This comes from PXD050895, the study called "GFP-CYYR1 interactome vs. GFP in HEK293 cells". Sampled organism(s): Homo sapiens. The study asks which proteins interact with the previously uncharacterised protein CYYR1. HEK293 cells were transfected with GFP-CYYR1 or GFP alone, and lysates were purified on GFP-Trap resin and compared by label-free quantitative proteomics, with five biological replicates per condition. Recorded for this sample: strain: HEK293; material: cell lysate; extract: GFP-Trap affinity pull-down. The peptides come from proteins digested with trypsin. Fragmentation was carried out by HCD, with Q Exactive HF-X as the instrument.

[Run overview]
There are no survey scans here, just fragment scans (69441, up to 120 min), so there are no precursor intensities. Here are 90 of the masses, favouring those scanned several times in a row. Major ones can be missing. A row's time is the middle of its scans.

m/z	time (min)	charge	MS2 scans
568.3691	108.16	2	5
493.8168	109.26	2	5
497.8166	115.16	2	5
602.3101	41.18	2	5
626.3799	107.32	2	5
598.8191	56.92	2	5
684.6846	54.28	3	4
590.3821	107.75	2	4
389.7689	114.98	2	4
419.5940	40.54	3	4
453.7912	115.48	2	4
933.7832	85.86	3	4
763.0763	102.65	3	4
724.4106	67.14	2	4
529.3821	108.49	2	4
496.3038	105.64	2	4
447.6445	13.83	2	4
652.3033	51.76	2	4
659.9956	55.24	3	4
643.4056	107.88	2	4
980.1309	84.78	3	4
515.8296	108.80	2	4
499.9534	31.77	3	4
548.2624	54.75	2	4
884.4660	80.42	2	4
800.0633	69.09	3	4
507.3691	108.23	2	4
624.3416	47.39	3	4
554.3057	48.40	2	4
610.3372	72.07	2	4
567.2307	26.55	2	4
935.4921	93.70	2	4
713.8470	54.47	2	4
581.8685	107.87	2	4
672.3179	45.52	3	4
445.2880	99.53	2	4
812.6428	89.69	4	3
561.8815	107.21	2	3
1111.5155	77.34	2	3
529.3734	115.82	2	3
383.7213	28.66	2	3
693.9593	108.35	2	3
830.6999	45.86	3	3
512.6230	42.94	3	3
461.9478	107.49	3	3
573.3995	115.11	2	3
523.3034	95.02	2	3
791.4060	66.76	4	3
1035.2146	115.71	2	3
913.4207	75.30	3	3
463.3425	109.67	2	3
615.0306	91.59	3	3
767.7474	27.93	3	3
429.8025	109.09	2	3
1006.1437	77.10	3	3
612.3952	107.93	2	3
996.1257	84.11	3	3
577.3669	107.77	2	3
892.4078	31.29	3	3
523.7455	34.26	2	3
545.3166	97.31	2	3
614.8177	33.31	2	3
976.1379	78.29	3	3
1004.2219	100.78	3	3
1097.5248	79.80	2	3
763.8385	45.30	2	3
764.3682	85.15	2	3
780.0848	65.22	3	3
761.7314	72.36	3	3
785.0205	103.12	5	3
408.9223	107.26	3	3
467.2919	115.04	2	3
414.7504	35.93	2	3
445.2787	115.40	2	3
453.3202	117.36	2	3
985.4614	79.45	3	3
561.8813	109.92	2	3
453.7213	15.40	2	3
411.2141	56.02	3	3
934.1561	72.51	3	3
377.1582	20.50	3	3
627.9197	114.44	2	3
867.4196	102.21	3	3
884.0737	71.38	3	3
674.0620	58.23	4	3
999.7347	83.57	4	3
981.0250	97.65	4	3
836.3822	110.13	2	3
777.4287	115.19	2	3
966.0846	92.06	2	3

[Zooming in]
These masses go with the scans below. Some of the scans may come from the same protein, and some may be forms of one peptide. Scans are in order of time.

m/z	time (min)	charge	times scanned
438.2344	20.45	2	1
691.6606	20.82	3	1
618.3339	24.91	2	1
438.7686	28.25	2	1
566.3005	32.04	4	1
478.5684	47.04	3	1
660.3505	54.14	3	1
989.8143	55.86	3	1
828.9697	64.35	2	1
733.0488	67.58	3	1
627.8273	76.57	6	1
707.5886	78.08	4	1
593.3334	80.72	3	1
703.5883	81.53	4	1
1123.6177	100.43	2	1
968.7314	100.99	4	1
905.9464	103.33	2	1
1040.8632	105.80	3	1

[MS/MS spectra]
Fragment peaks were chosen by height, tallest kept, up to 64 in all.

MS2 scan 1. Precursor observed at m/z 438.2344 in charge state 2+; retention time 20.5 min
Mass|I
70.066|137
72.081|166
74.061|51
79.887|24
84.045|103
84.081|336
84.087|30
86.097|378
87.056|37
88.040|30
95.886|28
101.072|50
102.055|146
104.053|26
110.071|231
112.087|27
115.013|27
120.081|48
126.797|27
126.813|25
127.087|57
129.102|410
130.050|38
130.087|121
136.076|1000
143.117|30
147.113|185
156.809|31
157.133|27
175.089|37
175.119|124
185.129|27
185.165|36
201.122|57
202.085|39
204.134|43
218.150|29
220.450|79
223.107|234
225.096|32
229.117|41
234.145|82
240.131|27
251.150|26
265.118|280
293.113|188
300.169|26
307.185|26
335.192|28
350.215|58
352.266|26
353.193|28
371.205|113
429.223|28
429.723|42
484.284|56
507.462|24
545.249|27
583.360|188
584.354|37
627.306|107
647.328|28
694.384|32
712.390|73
Best candidate: YEVIHSK (prob. 0.99)
From: PHD finger protein 3 (PHF3, Q92576)
What each peak is: y1 at 147.11, y2 at 234.15, y3 at 371.21, y4 at 484.28, y5 at 583.36, y6 at 712.39, b2 at 293.11, y1-H2O at 129.10, y1-NH3 at 130.09, y3-H2O at 353.19, y6-H2O at 694.38, a2 at 265.12, p-H2O++ at 429.22, p-NH3++ at 429.72, int(EV-CO) at 201.12, int(HS) at 225.10, int(EV) at 229.12, int(IH) at 251.15, imm(V) at 72.08, imm(E-H2O) at 84.05, imm(K-NH3) at 84.08, imm(L/I) at 86.10, imm(E) at 102.06, imm(H) at 110.07, imm(Y) at 136.08

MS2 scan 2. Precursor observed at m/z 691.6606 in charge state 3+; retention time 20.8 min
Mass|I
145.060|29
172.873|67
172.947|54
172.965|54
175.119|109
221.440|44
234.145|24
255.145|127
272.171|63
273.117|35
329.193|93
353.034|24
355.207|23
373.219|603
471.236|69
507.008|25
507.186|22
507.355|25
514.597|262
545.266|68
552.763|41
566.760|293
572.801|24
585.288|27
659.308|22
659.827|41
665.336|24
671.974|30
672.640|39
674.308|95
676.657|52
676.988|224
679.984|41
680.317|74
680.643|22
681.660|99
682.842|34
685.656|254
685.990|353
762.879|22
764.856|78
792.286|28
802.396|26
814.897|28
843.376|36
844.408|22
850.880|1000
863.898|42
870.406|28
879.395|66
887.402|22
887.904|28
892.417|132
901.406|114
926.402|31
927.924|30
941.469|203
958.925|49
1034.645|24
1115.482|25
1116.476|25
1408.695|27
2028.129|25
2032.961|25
Best candidate: SGQGSDRGSGSRPGIEGDTPR (prob. 0.90)
From: Isoform LCRMP-4 of Dihydropyrimidinase-related protein 3 (DPYSL3, Q14195-2)
What each peak is: y1 at 175.12, y2 at 272.17, y3 at 373.22, y5 at 545.27, y6 at 674.31, y8 at 844.41, y9 at 941.47, y9++ at 471.24, b2 at 145.06, b3 at 273.12, b12++ at 566.76, b16++ at 764.86, b18++ at 850.88, b19++ at 901.41, y2-NH3 at 255.15, y3-H2O at 355.21, y15-NH3++ at 762.88, y17-NH3++ at 863.90, b12-NH3 at 1115.48, p-H2O+++ at 685.66, p-NH3+++ at 685.99, b12-NH3 M+1 at 1116.48

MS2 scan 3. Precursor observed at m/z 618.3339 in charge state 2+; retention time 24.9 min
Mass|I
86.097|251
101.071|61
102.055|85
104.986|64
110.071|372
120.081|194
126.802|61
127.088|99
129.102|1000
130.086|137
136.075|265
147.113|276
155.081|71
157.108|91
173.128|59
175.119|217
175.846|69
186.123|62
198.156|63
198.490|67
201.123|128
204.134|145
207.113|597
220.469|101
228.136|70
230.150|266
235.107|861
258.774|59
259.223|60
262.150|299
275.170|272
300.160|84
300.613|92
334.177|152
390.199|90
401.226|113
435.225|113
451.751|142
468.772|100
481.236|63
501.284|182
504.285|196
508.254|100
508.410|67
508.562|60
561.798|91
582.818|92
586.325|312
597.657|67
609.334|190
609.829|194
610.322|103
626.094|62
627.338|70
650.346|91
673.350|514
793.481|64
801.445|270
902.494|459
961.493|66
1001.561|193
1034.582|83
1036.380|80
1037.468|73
Best candidate: AYVTKSPVDAGK (prob. 0.99)
From: Carboxymethylenebutenolidase homolog (CMBL, Q96DG6)
What each peak is: y1 at 147.11, y2 at 204.13, y3 at 275.17, y4 at 390.20, y6 at 586.33, y7 at 673.35, y8 at 801.45, y8++ at 401.23, y9 at 902.49, y9++ at 451.75, y10 at 1001.56, y10++ at 501.28, y11++ at 582.82, b2 at 235.11, b3 at 334.18, b4 at 435.23, b6 at 650.35, b9 at 961.49, y1-H2O at 129.10, y1-NH3 at 130.09, y2-H2O at 186.12, b10-NH3++ at 508.25, a2 at 207.11, p-H2O++ at 609.33, p-NH3++ at 609.83, int(VT-CO) at 173.13, int(VT) at 201.12, int(TK) at 230.15, imm(Y) at 136.08

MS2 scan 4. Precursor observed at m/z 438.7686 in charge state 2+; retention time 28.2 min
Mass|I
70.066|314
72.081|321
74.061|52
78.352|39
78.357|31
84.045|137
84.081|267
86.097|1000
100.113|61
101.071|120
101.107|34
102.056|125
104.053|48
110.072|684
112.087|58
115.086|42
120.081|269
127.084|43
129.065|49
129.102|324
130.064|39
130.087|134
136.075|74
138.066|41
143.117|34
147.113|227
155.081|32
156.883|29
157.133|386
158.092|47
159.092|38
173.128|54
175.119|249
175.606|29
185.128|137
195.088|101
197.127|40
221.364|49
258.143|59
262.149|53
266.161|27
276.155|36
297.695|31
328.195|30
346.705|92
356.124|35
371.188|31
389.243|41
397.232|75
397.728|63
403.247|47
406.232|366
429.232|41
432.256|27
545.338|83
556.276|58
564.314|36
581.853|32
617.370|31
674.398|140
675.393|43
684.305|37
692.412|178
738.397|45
Best candidate: ALFIREK (prob. 0.98)
From: AMP deaminase 2 (AMPD2, Q01433) (or a close relative)
What each peak is: y1 at 147.11, y2 at 276.16, y3 at 432.26, y4 at 545.34, y5 at 692.41, y5++ at 346.71, y6++ at 403.25, b2 at 185.13, y1-H2O at 129.10, y1-NH3 at 130.09, y2-H2O at 258.14, y5-H2O at 674.40, a2 at 157.13, imm(E-H2O) at 84.05, imm(K-NH3) at 84.08, imm(L/I) at 86.10, imm(K) at 101.11, imm(E) at 102.06, imm(R-NH3) at 112.09, imm(F) at 120.08

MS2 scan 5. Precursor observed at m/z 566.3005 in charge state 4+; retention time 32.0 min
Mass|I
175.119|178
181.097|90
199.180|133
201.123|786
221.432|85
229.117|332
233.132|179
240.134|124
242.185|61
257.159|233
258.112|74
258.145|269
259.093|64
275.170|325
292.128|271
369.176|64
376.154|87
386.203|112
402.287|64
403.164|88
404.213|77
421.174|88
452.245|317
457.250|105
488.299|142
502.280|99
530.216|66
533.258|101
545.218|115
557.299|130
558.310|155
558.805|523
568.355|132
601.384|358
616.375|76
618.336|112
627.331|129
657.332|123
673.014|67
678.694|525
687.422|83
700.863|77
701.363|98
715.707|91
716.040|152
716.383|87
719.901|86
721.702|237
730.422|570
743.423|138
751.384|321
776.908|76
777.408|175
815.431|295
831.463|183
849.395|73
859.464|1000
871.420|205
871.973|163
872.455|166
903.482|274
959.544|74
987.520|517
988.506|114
Best candidate: VEYQIKTFSGQTHGFVHRK (prob. 0.90)
From: Carboxymethylenebutenolidase homolog (CMBL, Q96DG6)
What each peak is: y6 at 743.42, y11++ at 627.33, y12++ at 700.86, y13++ at 751.38, y14++ at 815.43, y15++ at 871.97, y17+++ at 678.69, y18+++ at 721.70, b2 at 229.12, a2 at 201.12, int(FSG) at 292.13, int(EYQ) at 421.17, y12++ M+1 at 701.36

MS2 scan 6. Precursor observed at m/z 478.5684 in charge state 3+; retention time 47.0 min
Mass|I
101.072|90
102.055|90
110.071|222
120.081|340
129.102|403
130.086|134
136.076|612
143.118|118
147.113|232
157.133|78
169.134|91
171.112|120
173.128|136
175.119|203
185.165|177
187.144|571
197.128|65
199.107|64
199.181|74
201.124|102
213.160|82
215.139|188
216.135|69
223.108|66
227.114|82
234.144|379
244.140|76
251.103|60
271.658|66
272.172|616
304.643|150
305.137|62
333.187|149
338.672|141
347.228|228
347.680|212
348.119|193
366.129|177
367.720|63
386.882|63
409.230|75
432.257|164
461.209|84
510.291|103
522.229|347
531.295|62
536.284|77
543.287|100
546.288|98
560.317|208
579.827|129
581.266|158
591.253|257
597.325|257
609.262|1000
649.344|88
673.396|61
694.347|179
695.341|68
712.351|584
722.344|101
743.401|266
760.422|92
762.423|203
Best candidate: SRYDSIDSYLSK (prob. 0.99)
From: Glutamate--cysteine ligase catalytic subunit (GCLC, P48506)
What each peak is: y1 at 147.11, y2 at 234.14, y3 at 347.23, y4 at 510.29, y5 at 597.33, y6 at 712.35, b2 at 244.14, b4 at 522.23, b5 at 609.26, b5++ at 305.14, b6 at 722.34, y1-H2O at 129.10, y1-NH3 at 130.09, y2-H2O at 216.14, b2-NH3 at 227.11, b5-H2O at 591.25, a5 at 581.27, a6 at 694.35, int(SI-CO) at 173.13, int(SI) at 201.12, int(SY-CO) at 223.11, int(SY) at 251.10, int(YDS-H2O) at 348.12, int(YDS) at 366.13, imm(Y) at 136.08

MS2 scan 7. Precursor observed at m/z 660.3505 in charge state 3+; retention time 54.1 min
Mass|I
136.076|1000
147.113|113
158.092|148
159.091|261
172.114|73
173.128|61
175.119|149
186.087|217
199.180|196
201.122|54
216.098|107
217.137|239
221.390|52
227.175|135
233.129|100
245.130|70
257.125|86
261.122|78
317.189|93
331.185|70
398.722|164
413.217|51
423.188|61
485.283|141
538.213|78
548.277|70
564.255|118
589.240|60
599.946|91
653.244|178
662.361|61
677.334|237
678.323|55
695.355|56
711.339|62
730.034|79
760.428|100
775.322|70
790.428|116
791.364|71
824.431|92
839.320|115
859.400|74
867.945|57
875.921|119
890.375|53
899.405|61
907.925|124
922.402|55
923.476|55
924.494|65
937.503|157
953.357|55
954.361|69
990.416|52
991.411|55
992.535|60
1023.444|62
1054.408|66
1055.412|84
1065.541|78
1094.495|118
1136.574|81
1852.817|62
Best candidate: MLNTLQTNAGYLEQVKR (prob. 0.90)
From: Folylpolyglutamate synthase, mitochondrial (FPGS, Q05932)
What each peak is: y1 at 175.12, y8 at 992.54, y13++ at 760.43, y15++ at 867.95, y16++ at 924.49, b2 at 245.13, y1-NH3 at 158.09, y12-NH3++ at 695.36, b8-NH3 at 899.41, a2 at 217.14, a3 at 331.19, imm(Y) at 136.08
Apparently also in the isolation window: NAAQFLLSTNDK (2+, m/z 661.34): y1 at 147.11, b2 at 186.09, b3 at 257.13, y5 at 564.26, y7 at 790.43, y9 at 1065.54

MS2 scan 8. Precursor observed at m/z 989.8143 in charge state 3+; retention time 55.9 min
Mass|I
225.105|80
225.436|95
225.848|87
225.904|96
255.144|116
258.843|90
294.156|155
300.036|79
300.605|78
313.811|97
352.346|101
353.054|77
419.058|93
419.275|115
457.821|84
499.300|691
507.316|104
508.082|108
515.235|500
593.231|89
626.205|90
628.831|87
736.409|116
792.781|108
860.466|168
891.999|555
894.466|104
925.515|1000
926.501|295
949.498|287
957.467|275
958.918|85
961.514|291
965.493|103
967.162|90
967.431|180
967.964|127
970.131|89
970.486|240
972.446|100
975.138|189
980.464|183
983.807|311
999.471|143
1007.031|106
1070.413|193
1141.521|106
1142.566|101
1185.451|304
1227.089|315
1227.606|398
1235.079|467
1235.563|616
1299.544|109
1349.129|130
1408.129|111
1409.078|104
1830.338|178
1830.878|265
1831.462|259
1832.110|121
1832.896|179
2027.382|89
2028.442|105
Best candidate: RGWDSSHEDDLPVYLARPGTTDQVPR (prob. 0.60)
From: Isoform LCRMP-4 of Dihydropyrimidinase-related protein 3 (DPYSL3, Q14195-2), if the peptide is right
What each peak is: y4 at 499.30, y9 at 970.49, y16++ at 892.00, y17++ at 949.50, y18++ at 1007.03, y22++ at 1227.09, b4 at 515.24, b9 at 1070.41, b10 at 1185.45, b10++ at 593.23, b17++ at 999.47, b22++ at 1235.08, y2-NH3 at 255.14, p-H2O+++ at 983.81

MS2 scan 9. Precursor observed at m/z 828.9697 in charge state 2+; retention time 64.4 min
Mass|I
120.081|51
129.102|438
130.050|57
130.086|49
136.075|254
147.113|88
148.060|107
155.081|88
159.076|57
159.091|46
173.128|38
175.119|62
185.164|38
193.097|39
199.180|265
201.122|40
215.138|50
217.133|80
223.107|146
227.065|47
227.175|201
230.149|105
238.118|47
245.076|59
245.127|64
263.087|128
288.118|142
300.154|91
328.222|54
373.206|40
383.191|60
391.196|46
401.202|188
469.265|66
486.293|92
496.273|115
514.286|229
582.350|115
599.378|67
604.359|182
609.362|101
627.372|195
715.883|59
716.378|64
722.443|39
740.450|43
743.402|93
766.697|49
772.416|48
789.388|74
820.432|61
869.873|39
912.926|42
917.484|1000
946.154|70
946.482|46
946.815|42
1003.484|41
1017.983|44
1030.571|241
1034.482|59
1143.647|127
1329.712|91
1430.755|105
Best candidate: LLTGELLPTDGMIRK (prob. 0.99)
From: ATP-binding cassette sub-family F member 2 (ABCF2, Q9UG63)
What each peak is: y1 at 147.11, y5 at 604.36, y7 at 820.43, y8 at 917.48, y9 at 1030.57, y10 at 1143.65, y12 at 1329.71, y13 at 1430.76, y13++ at 715.88, y14++ at 772.42, b2 at 227.18, b3 at 328.22, b5 at 514.29, b6 at 627.37, b7 at 740.45, y1-H2O at 129.10, y1-NH3 at 130.09, b5-H2O at 496.27, b6-H2O at 609.36, b7-H2O at 722.44, a2 at 199.18, a5 at 486.29, a6 at 599.38, int(TG) at 159.08, int(LT) at 215.14, int(TGE) at 288.12, int(GEL) at 300.15, int(LTGE) at 401.20

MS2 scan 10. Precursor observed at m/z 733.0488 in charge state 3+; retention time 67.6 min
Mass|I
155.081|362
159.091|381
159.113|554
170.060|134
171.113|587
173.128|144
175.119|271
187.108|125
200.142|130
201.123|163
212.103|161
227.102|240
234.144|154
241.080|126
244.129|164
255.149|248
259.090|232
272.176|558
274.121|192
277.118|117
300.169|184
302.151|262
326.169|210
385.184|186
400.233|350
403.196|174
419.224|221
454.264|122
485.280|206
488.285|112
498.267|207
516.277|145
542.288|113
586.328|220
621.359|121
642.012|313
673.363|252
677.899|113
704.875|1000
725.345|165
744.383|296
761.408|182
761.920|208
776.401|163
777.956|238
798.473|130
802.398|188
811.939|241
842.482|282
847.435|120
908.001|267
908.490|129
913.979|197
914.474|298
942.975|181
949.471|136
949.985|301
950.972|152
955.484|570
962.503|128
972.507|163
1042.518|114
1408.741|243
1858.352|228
Best candidate: LGCPGFTLPEVKPNPVEGGASK (prob. 0.99)
From: Glutamate--cysteine ligase catalytic subunit (GCLC, P48506)
What each peak is: y2 at 234.14, y5 at 419.22, y8 at 744.38, y10 at 955.48, y11++ at 542.29, y14 at 1408.74, y14++ at 704.88, y15++ at 761.41, y16++ at 811.94, y18++ at 913.98, y19++ at 962.50, y19+++ at 642.01, y21++ at 1042.52, b2 at 171.11, b3 at 274.12, int(PGF) at 302.15, int(PEV) at 326.17, int(PGFT) at 403.20, int(PEVK) at 454.26, int(PGFTL) at 516.28, y18++ M+1 at 914.47

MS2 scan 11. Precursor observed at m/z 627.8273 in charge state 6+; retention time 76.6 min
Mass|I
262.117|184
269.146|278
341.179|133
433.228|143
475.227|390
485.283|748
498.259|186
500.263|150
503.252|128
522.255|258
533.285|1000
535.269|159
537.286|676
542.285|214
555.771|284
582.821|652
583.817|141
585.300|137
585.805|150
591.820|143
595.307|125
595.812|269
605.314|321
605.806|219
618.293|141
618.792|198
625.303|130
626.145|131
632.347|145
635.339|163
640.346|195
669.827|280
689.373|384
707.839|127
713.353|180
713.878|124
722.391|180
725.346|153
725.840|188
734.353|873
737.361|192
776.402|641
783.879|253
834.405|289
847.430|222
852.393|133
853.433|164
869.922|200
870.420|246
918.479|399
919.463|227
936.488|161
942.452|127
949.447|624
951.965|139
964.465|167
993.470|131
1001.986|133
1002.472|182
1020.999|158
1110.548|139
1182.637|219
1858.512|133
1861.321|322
Best candidate: MRPHIFTLSVPFPTPLEAEIAHGSLAPDAEPHQR (prob. 0.90)
From: EKC/KEOPS complex subunit LAGE3 (LAGE3, Q14657)
What each peak is: y4 at 537.29, y4++ at 269.15, y6 at 737.36, y7 at 852.39, y8 at 949.45, y8++ at 475.23, y13++ at 707.84, y18++ at 964.47, y19++ at 1021.00, y20+++ at 713.35, b4 at 522.26, b5 at 635.34, b9++ at 542.29, b10 at 1182.64, b10++ at 591.82, b11++ at 640.35, b12++ at 713.88, y9-H2O at 1002.47, y14-H2O++ at 734.35, b7-H2O++ at 433.23, b9-H2O++ at 533.29, b10-H2O++ at 582.82

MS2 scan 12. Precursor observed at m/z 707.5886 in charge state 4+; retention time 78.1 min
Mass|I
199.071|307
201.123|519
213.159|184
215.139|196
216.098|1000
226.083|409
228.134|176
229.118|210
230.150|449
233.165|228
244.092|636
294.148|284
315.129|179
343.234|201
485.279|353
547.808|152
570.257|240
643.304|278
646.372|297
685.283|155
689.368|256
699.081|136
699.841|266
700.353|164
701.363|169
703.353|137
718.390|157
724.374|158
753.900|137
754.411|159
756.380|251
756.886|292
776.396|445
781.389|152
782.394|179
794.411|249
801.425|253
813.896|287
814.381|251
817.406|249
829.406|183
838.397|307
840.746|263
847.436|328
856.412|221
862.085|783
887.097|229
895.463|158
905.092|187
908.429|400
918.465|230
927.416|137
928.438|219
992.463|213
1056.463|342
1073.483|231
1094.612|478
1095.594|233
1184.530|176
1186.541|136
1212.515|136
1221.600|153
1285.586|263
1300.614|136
Best candidate: NEANGRETTEVDLLTKELEDFEM[+15.9949]K (prob. 0.99)
From: ATP-binding cassette sub-family F member 2 (ABCF2, Q9UG63)
What each peak is: y2 at 294.15, y4 at 570.26, y5 at 685.28, y7 at 927.42, y8 at 1056.46, y9 at 1184.53, y10 at 1285.59, y10++ at 643.30, y11++ at 699.84, y12++ at 756.38, y13++ at 813.90, y19+++ at 781.39, y21+++ at 838.40, y22+++ at 862.09, y23+++ at 905.09, b2 at 244.09, b3 at 315.13, y2-CH4SO at 230.15, y10-CH4SO at 1221.60, b2-H2O at 226.08, a2 at 216.10, int(LTK) at 343.23, y12++ M+1 at 756.89

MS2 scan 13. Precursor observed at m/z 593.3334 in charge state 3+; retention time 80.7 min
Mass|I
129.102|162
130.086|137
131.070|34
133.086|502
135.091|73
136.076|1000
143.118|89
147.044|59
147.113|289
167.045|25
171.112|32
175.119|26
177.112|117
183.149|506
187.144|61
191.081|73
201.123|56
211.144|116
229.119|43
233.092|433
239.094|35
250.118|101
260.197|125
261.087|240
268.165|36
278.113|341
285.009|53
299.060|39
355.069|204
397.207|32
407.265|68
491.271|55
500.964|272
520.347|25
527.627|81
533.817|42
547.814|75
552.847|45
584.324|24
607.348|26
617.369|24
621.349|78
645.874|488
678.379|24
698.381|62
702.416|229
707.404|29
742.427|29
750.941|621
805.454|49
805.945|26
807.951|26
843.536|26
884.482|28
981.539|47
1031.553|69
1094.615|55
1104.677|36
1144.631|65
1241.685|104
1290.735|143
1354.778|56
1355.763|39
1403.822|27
Best candidate: YNPIGESVLREIFIK (prob. 0.99)
From: AMP deaminase 2 (AMPD2, Q01433)
What each peak is: y1 at 147.11, y2 at 260.20, y3 at 407.27, y4 at 520.35, y9 at 1104.68, y9++ at 552.85, y10++ at 617.37, y11 at 1290.74, y11++ at 645.87, y12 at 1403.82, y12++ at 702.42, y13++ at 750.94, y13+++ at 500.96, b2 at 278.11, y1-H2O at 129.10, y1-NH3 at 130.09, y13-NH3++ at 742.43, b2-NH3 at 261.09, a2 at 250.12, int(IG-CO) at 143.12, int(IG) at 171.11, int(PI-CO) at 183.15, int(PI) at 211.14, int(PIG) at 268.17, int(PIGE) at 397.21, imm(Y) at 136.08

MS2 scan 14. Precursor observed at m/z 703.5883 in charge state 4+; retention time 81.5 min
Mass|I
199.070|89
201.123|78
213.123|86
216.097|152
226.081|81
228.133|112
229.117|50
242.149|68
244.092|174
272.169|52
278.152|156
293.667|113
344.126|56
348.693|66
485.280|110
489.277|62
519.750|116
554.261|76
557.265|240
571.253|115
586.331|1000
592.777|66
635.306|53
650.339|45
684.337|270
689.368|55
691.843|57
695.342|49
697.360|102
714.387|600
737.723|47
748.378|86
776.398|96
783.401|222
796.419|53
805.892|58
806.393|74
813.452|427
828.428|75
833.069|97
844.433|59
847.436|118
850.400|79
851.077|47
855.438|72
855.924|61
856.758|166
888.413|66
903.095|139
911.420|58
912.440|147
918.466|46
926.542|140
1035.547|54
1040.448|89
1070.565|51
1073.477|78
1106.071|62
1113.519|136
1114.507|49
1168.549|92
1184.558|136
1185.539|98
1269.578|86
Compared with scan 12, this peptide measures about 16.00 Da lighter. Recurring here: that scan's b2. Moved by the same mass: scan 12's y2 to 278.15, y4 to 554.26, y7 to 911.42, y8 to 1040.45, y9 to 1168.55.
Best candidate: NEANGRETTEVDLLTKELEDFEMK (prob. 0.99)
From: ATP-binding cassette sub-family F member 2 (ABCF2, Q9UG63)
What each peak is: y2 at 278.15, y4 at 554.26, y7 at 911.42, y8 at 1040.45, y9 at 1168.55, y10 at 1269.58, y10++ at 635.31, y11++ at 691.84, y12++ at 748.38, y13++ at 805.89, y14++ at 855.44, y21+++ at 833.07, y22+++ at 856.76, b2 at 244.09, b2-H2O at 226.08, a2 at 216.10, y13++ M+1 at 806.39

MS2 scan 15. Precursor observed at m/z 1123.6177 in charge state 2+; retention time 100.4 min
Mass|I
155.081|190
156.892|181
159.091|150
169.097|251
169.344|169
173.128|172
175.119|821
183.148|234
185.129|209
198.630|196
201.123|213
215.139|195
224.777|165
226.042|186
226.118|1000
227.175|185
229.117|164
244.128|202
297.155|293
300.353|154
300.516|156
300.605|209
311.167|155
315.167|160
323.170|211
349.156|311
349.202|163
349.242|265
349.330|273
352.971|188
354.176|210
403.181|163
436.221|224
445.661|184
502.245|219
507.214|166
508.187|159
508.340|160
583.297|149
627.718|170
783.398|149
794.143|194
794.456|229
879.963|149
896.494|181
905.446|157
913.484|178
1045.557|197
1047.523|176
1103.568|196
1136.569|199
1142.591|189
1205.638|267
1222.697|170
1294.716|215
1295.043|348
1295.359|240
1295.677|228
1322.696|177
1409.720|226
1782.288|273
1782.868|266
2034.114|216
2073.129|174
Best candidate: [-17.0265]-QGVPAFTVLQPEGPLAVLRDR (prob. 0.90)
From: Folylpolyglutamate synthase, mitochondrial (FPGS, Q05932)
What each peak is: y1 at 175.12, y11 at 1222.70, b5 at 436.22, b6 at 583.30, b8 at 783.40, b9 at 896.49

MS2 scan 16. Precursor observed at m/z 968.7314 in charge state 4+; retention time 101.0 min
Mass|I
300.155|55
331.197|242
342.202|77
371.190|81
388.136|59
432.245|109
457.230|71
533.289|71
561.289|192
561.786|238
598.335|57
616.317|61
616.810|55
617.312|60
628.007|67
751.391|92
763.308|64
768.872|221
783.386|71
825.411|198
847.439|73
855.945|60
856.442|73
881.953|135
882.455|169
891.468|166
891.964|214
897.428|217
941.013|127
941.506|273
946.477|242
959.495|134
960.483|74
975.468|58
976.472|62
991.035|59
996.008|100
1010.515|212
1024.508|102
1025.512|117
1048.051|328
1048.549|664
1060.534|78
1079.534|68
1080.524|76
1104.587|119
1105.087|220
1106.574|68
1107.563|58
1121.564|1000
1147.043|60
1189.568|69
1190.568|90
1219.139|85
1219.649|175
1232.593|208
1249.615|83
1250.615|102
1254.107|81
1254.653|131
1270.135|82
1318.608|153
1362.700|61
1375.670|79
Best candidate: DSGHAGARDIVSIQELIEVEEEEEILLNSYTTPSK (prob. 0.90)
From: DNA polymerase alpha subunit B (POLA2, Q14181)
What each peak is: y3 at 331.20, y4 at 432.25, y5 at 533.29, y7 at 783.39, y8 at 897.43, y9 at 1010.52, b11 at 1079.53, b15++ at 768.87, b16++ at 825.41, b17++ at 881.95, b18++ at 946.48, b19++ at 996.01, b20++ at 1060.53, b22++ at 1189.57, b23++ at 1254.11, b24++ at 1318.61, y10-NH3 at 1106.57, y11-NH3 at 1219.65, int(TTP) at 300.16, int(IEV) at 342.20, int(IQE) at 371.19, int(EEE) at 388.14, b17++ M+1 at 882.46
Apparently also in the isolation window: STSIQSFKDKTISSSLAVVDLIDAIQPGCINYDLVK (4+, m/z 968.01): y6 at 751.39, y9 at 1024.51, y10 at 1121.56, y11 at 1249.62, y12 at 1362.70

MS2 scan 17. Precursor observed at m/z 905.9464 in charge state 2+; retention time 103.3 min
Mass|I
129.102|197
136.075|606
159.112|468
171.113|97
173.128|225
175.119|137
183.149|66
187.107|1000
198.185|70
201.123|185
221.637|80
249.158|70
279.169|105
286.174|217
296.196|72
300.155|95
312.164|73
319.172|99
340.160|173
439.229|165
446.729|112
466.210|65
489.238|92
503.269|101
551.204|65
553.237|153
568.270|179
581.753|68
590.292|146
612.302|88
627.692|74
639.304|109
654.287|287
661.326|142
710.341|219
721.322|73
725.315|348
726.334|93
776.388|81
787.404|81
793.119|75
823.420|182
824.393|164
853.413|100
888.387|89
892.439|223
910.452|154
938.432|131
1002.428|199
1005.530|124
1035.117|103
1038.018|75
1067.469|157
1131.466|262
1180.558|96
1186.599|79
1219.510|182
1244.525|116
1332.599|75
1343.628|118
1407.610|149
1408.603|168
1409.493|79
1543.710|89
Best candidate: no peptide assigned
Several fragments fit a peptide of similar m/z: SVVPGGGAVEAALSIYLENYATSM[+15.9949]GSR (3+, m/z 905.78): y1 at 175.12, b2 at 187.11, b3 at 286.17, y3 at 319.17, y4 at 466.21, y5 at 553.24, y6 at 654.29, y8 at 888.39, y9 at 1002.43, y10 at 1131.47

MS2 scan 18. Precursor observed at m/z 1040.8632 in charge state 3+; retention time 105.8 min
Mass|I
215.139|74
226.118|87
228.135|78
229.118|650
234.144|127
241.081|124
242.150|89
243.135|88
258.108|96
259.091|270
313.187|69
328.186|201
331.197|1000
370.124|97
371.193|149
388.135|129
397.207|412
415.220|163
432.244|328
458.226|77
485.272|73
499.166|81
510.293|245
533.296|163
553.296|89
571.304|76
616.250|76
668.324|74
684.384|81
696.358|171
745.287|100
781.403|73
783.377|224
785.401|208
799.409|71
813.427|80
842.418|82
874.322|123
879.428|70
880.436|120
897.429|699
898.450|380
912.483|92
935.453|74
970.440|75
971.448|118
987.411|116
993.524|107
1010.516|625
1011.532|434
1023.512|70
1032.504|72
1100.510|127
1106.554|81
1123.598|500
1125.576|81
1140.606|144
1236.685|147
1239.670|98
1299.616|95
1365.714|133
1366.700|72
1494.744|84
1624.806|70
Against scan 16, the neutral mass is about 751.33 Da lighter. Recurring here: scan 16's y3, y4, y5, y7, y8 and y9.
Best candidate: DIVSIQELIEVEEEEEILLNSYTTPSK (prob. 0.99)
From: DNA polymerase alpha subunit B (POLA2, Q14181)
What each peak is: y2 at 234.14, y3 at 331.20, y4 at 432.24, y5 at 533.30, y6 at 696.36, y7 at 783.38, y8 at 897.43, y9 at 1010.52, y10 at 1123.60, y11 at 1236.69, y12 at 1365.71, y13 at 1494.74, b2 at 229.12, b3 at 328.19, b4 at 415.22, b7 at 785.40, b10 at 1140.61, b11 at 1239.67, y3-H2O at 313.19, y8-H2O at 879.43, y10-NH3 at 1106.55, y10-H2O++ at 553.30, b4-H2O at 397.21, b5-H2O at 510.29, int(EL-CO) at 215.14, int(LN) at 228.14, int(EE-H2O) at 241.08, int(IQ) at 242.15, int(EL) at 243.14, int(QE) at 258.11, int(EE) at 259.09, int(EEE-H2O) at 370.12, int(IQE) at 371.19, int(EEE) at 388.14, int(SIQE) at 458.23

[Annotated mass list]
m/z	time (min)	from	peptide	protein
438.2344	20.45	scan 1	YEVIHSK	PHF3
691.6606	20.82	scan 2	SGQGSDRGSGSRPGIEGDTPR	DPYSL3
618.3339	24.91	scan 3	AYVTKSPVDAGK	CMBL
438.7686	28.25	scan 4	ALFIREK	AMPD2 (or a close relative)
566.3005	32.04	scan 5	VEYQIKTFSGQTHGFVHRK	CMBL
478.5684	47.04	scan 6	SRYDSIDSYLSK	GCLC
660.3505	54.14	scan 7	MLNTLQTNAGYLEQVKR	FPGS
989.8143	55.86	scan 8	RGWDSSHEDDLPVYLARPGTTDQVPR (uncertain)	DPYSL3, if the peptide is right
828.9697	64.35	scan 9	LLTGELLPTDGMIRK	ABCF2
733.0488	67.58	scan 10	LGCPGFTLPEVKPNPVEGGASK	GCLC
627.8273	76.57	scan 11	MRPHIFTLSVPFPTPLEAEIAHGSLAPDAEPHQR	LAGE3
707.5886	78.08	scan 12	NEANGRETTEVDLLTKELEDFEM[+15.9949]K	ABCF2
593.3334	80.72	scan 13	YNPIGESVLREIFIK	AMPD2
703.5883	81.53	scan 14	NEANGRETTEVDLLTKELEDFEMK	ABCF2
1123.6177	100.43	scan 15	[-17.0265]-QGVPAFTVLQPEGPLAVLRDR	FPGS
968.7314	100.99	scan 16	DSGHAGARDIVSIQELIEVEEEEEILLNSYTTPSK	POLA2
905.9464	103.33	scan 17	not assigned	-
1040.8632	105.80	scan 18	DIVSIQELIEVEEEEEILLNSYTTPSK	POLA2

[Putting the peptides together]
- Scans 3 and 5: 2 peptides of Carboxymethylenebutenolidase homolog (CMBL, Q96DG6). These scans cover residues 32-43 and 200-218 of its 245 residues.
- Scans 4 and 13: 2 peptides of AMP deaminase 2 (AMPD2, Q01433). These scans cover residues 193-199 and 440-454 of its 825 residues. 1 of the peptides could also come from a close relative.
- Scans 6 and 10: 2 peptides of Glutamate--cysteine ligase catalytic subunit (GCLC, P48506). These scans cover residues 150-171 and 327-338 of its 637 residues.
- Scans 7 and 15: 2 peptides of Folylpolyglutamate synthase, mitochondrial (FPGS, Q05932). These scans cover residues 51-67 and 249-269 of its 587 residues.
- Scans 9, 12 and 14: 2 peptides of ATP-binding cassette sub-family F member 2 (ABCF2, Q9UG63). These scans cover residues 43-66 and 442-456 of its 623 residues.
- Scans 16 and 18: 2 peptides of DNA polymerase alpha subunit B (POLA2, Q14181). These scans cover residues 84-118 of its 598 residues.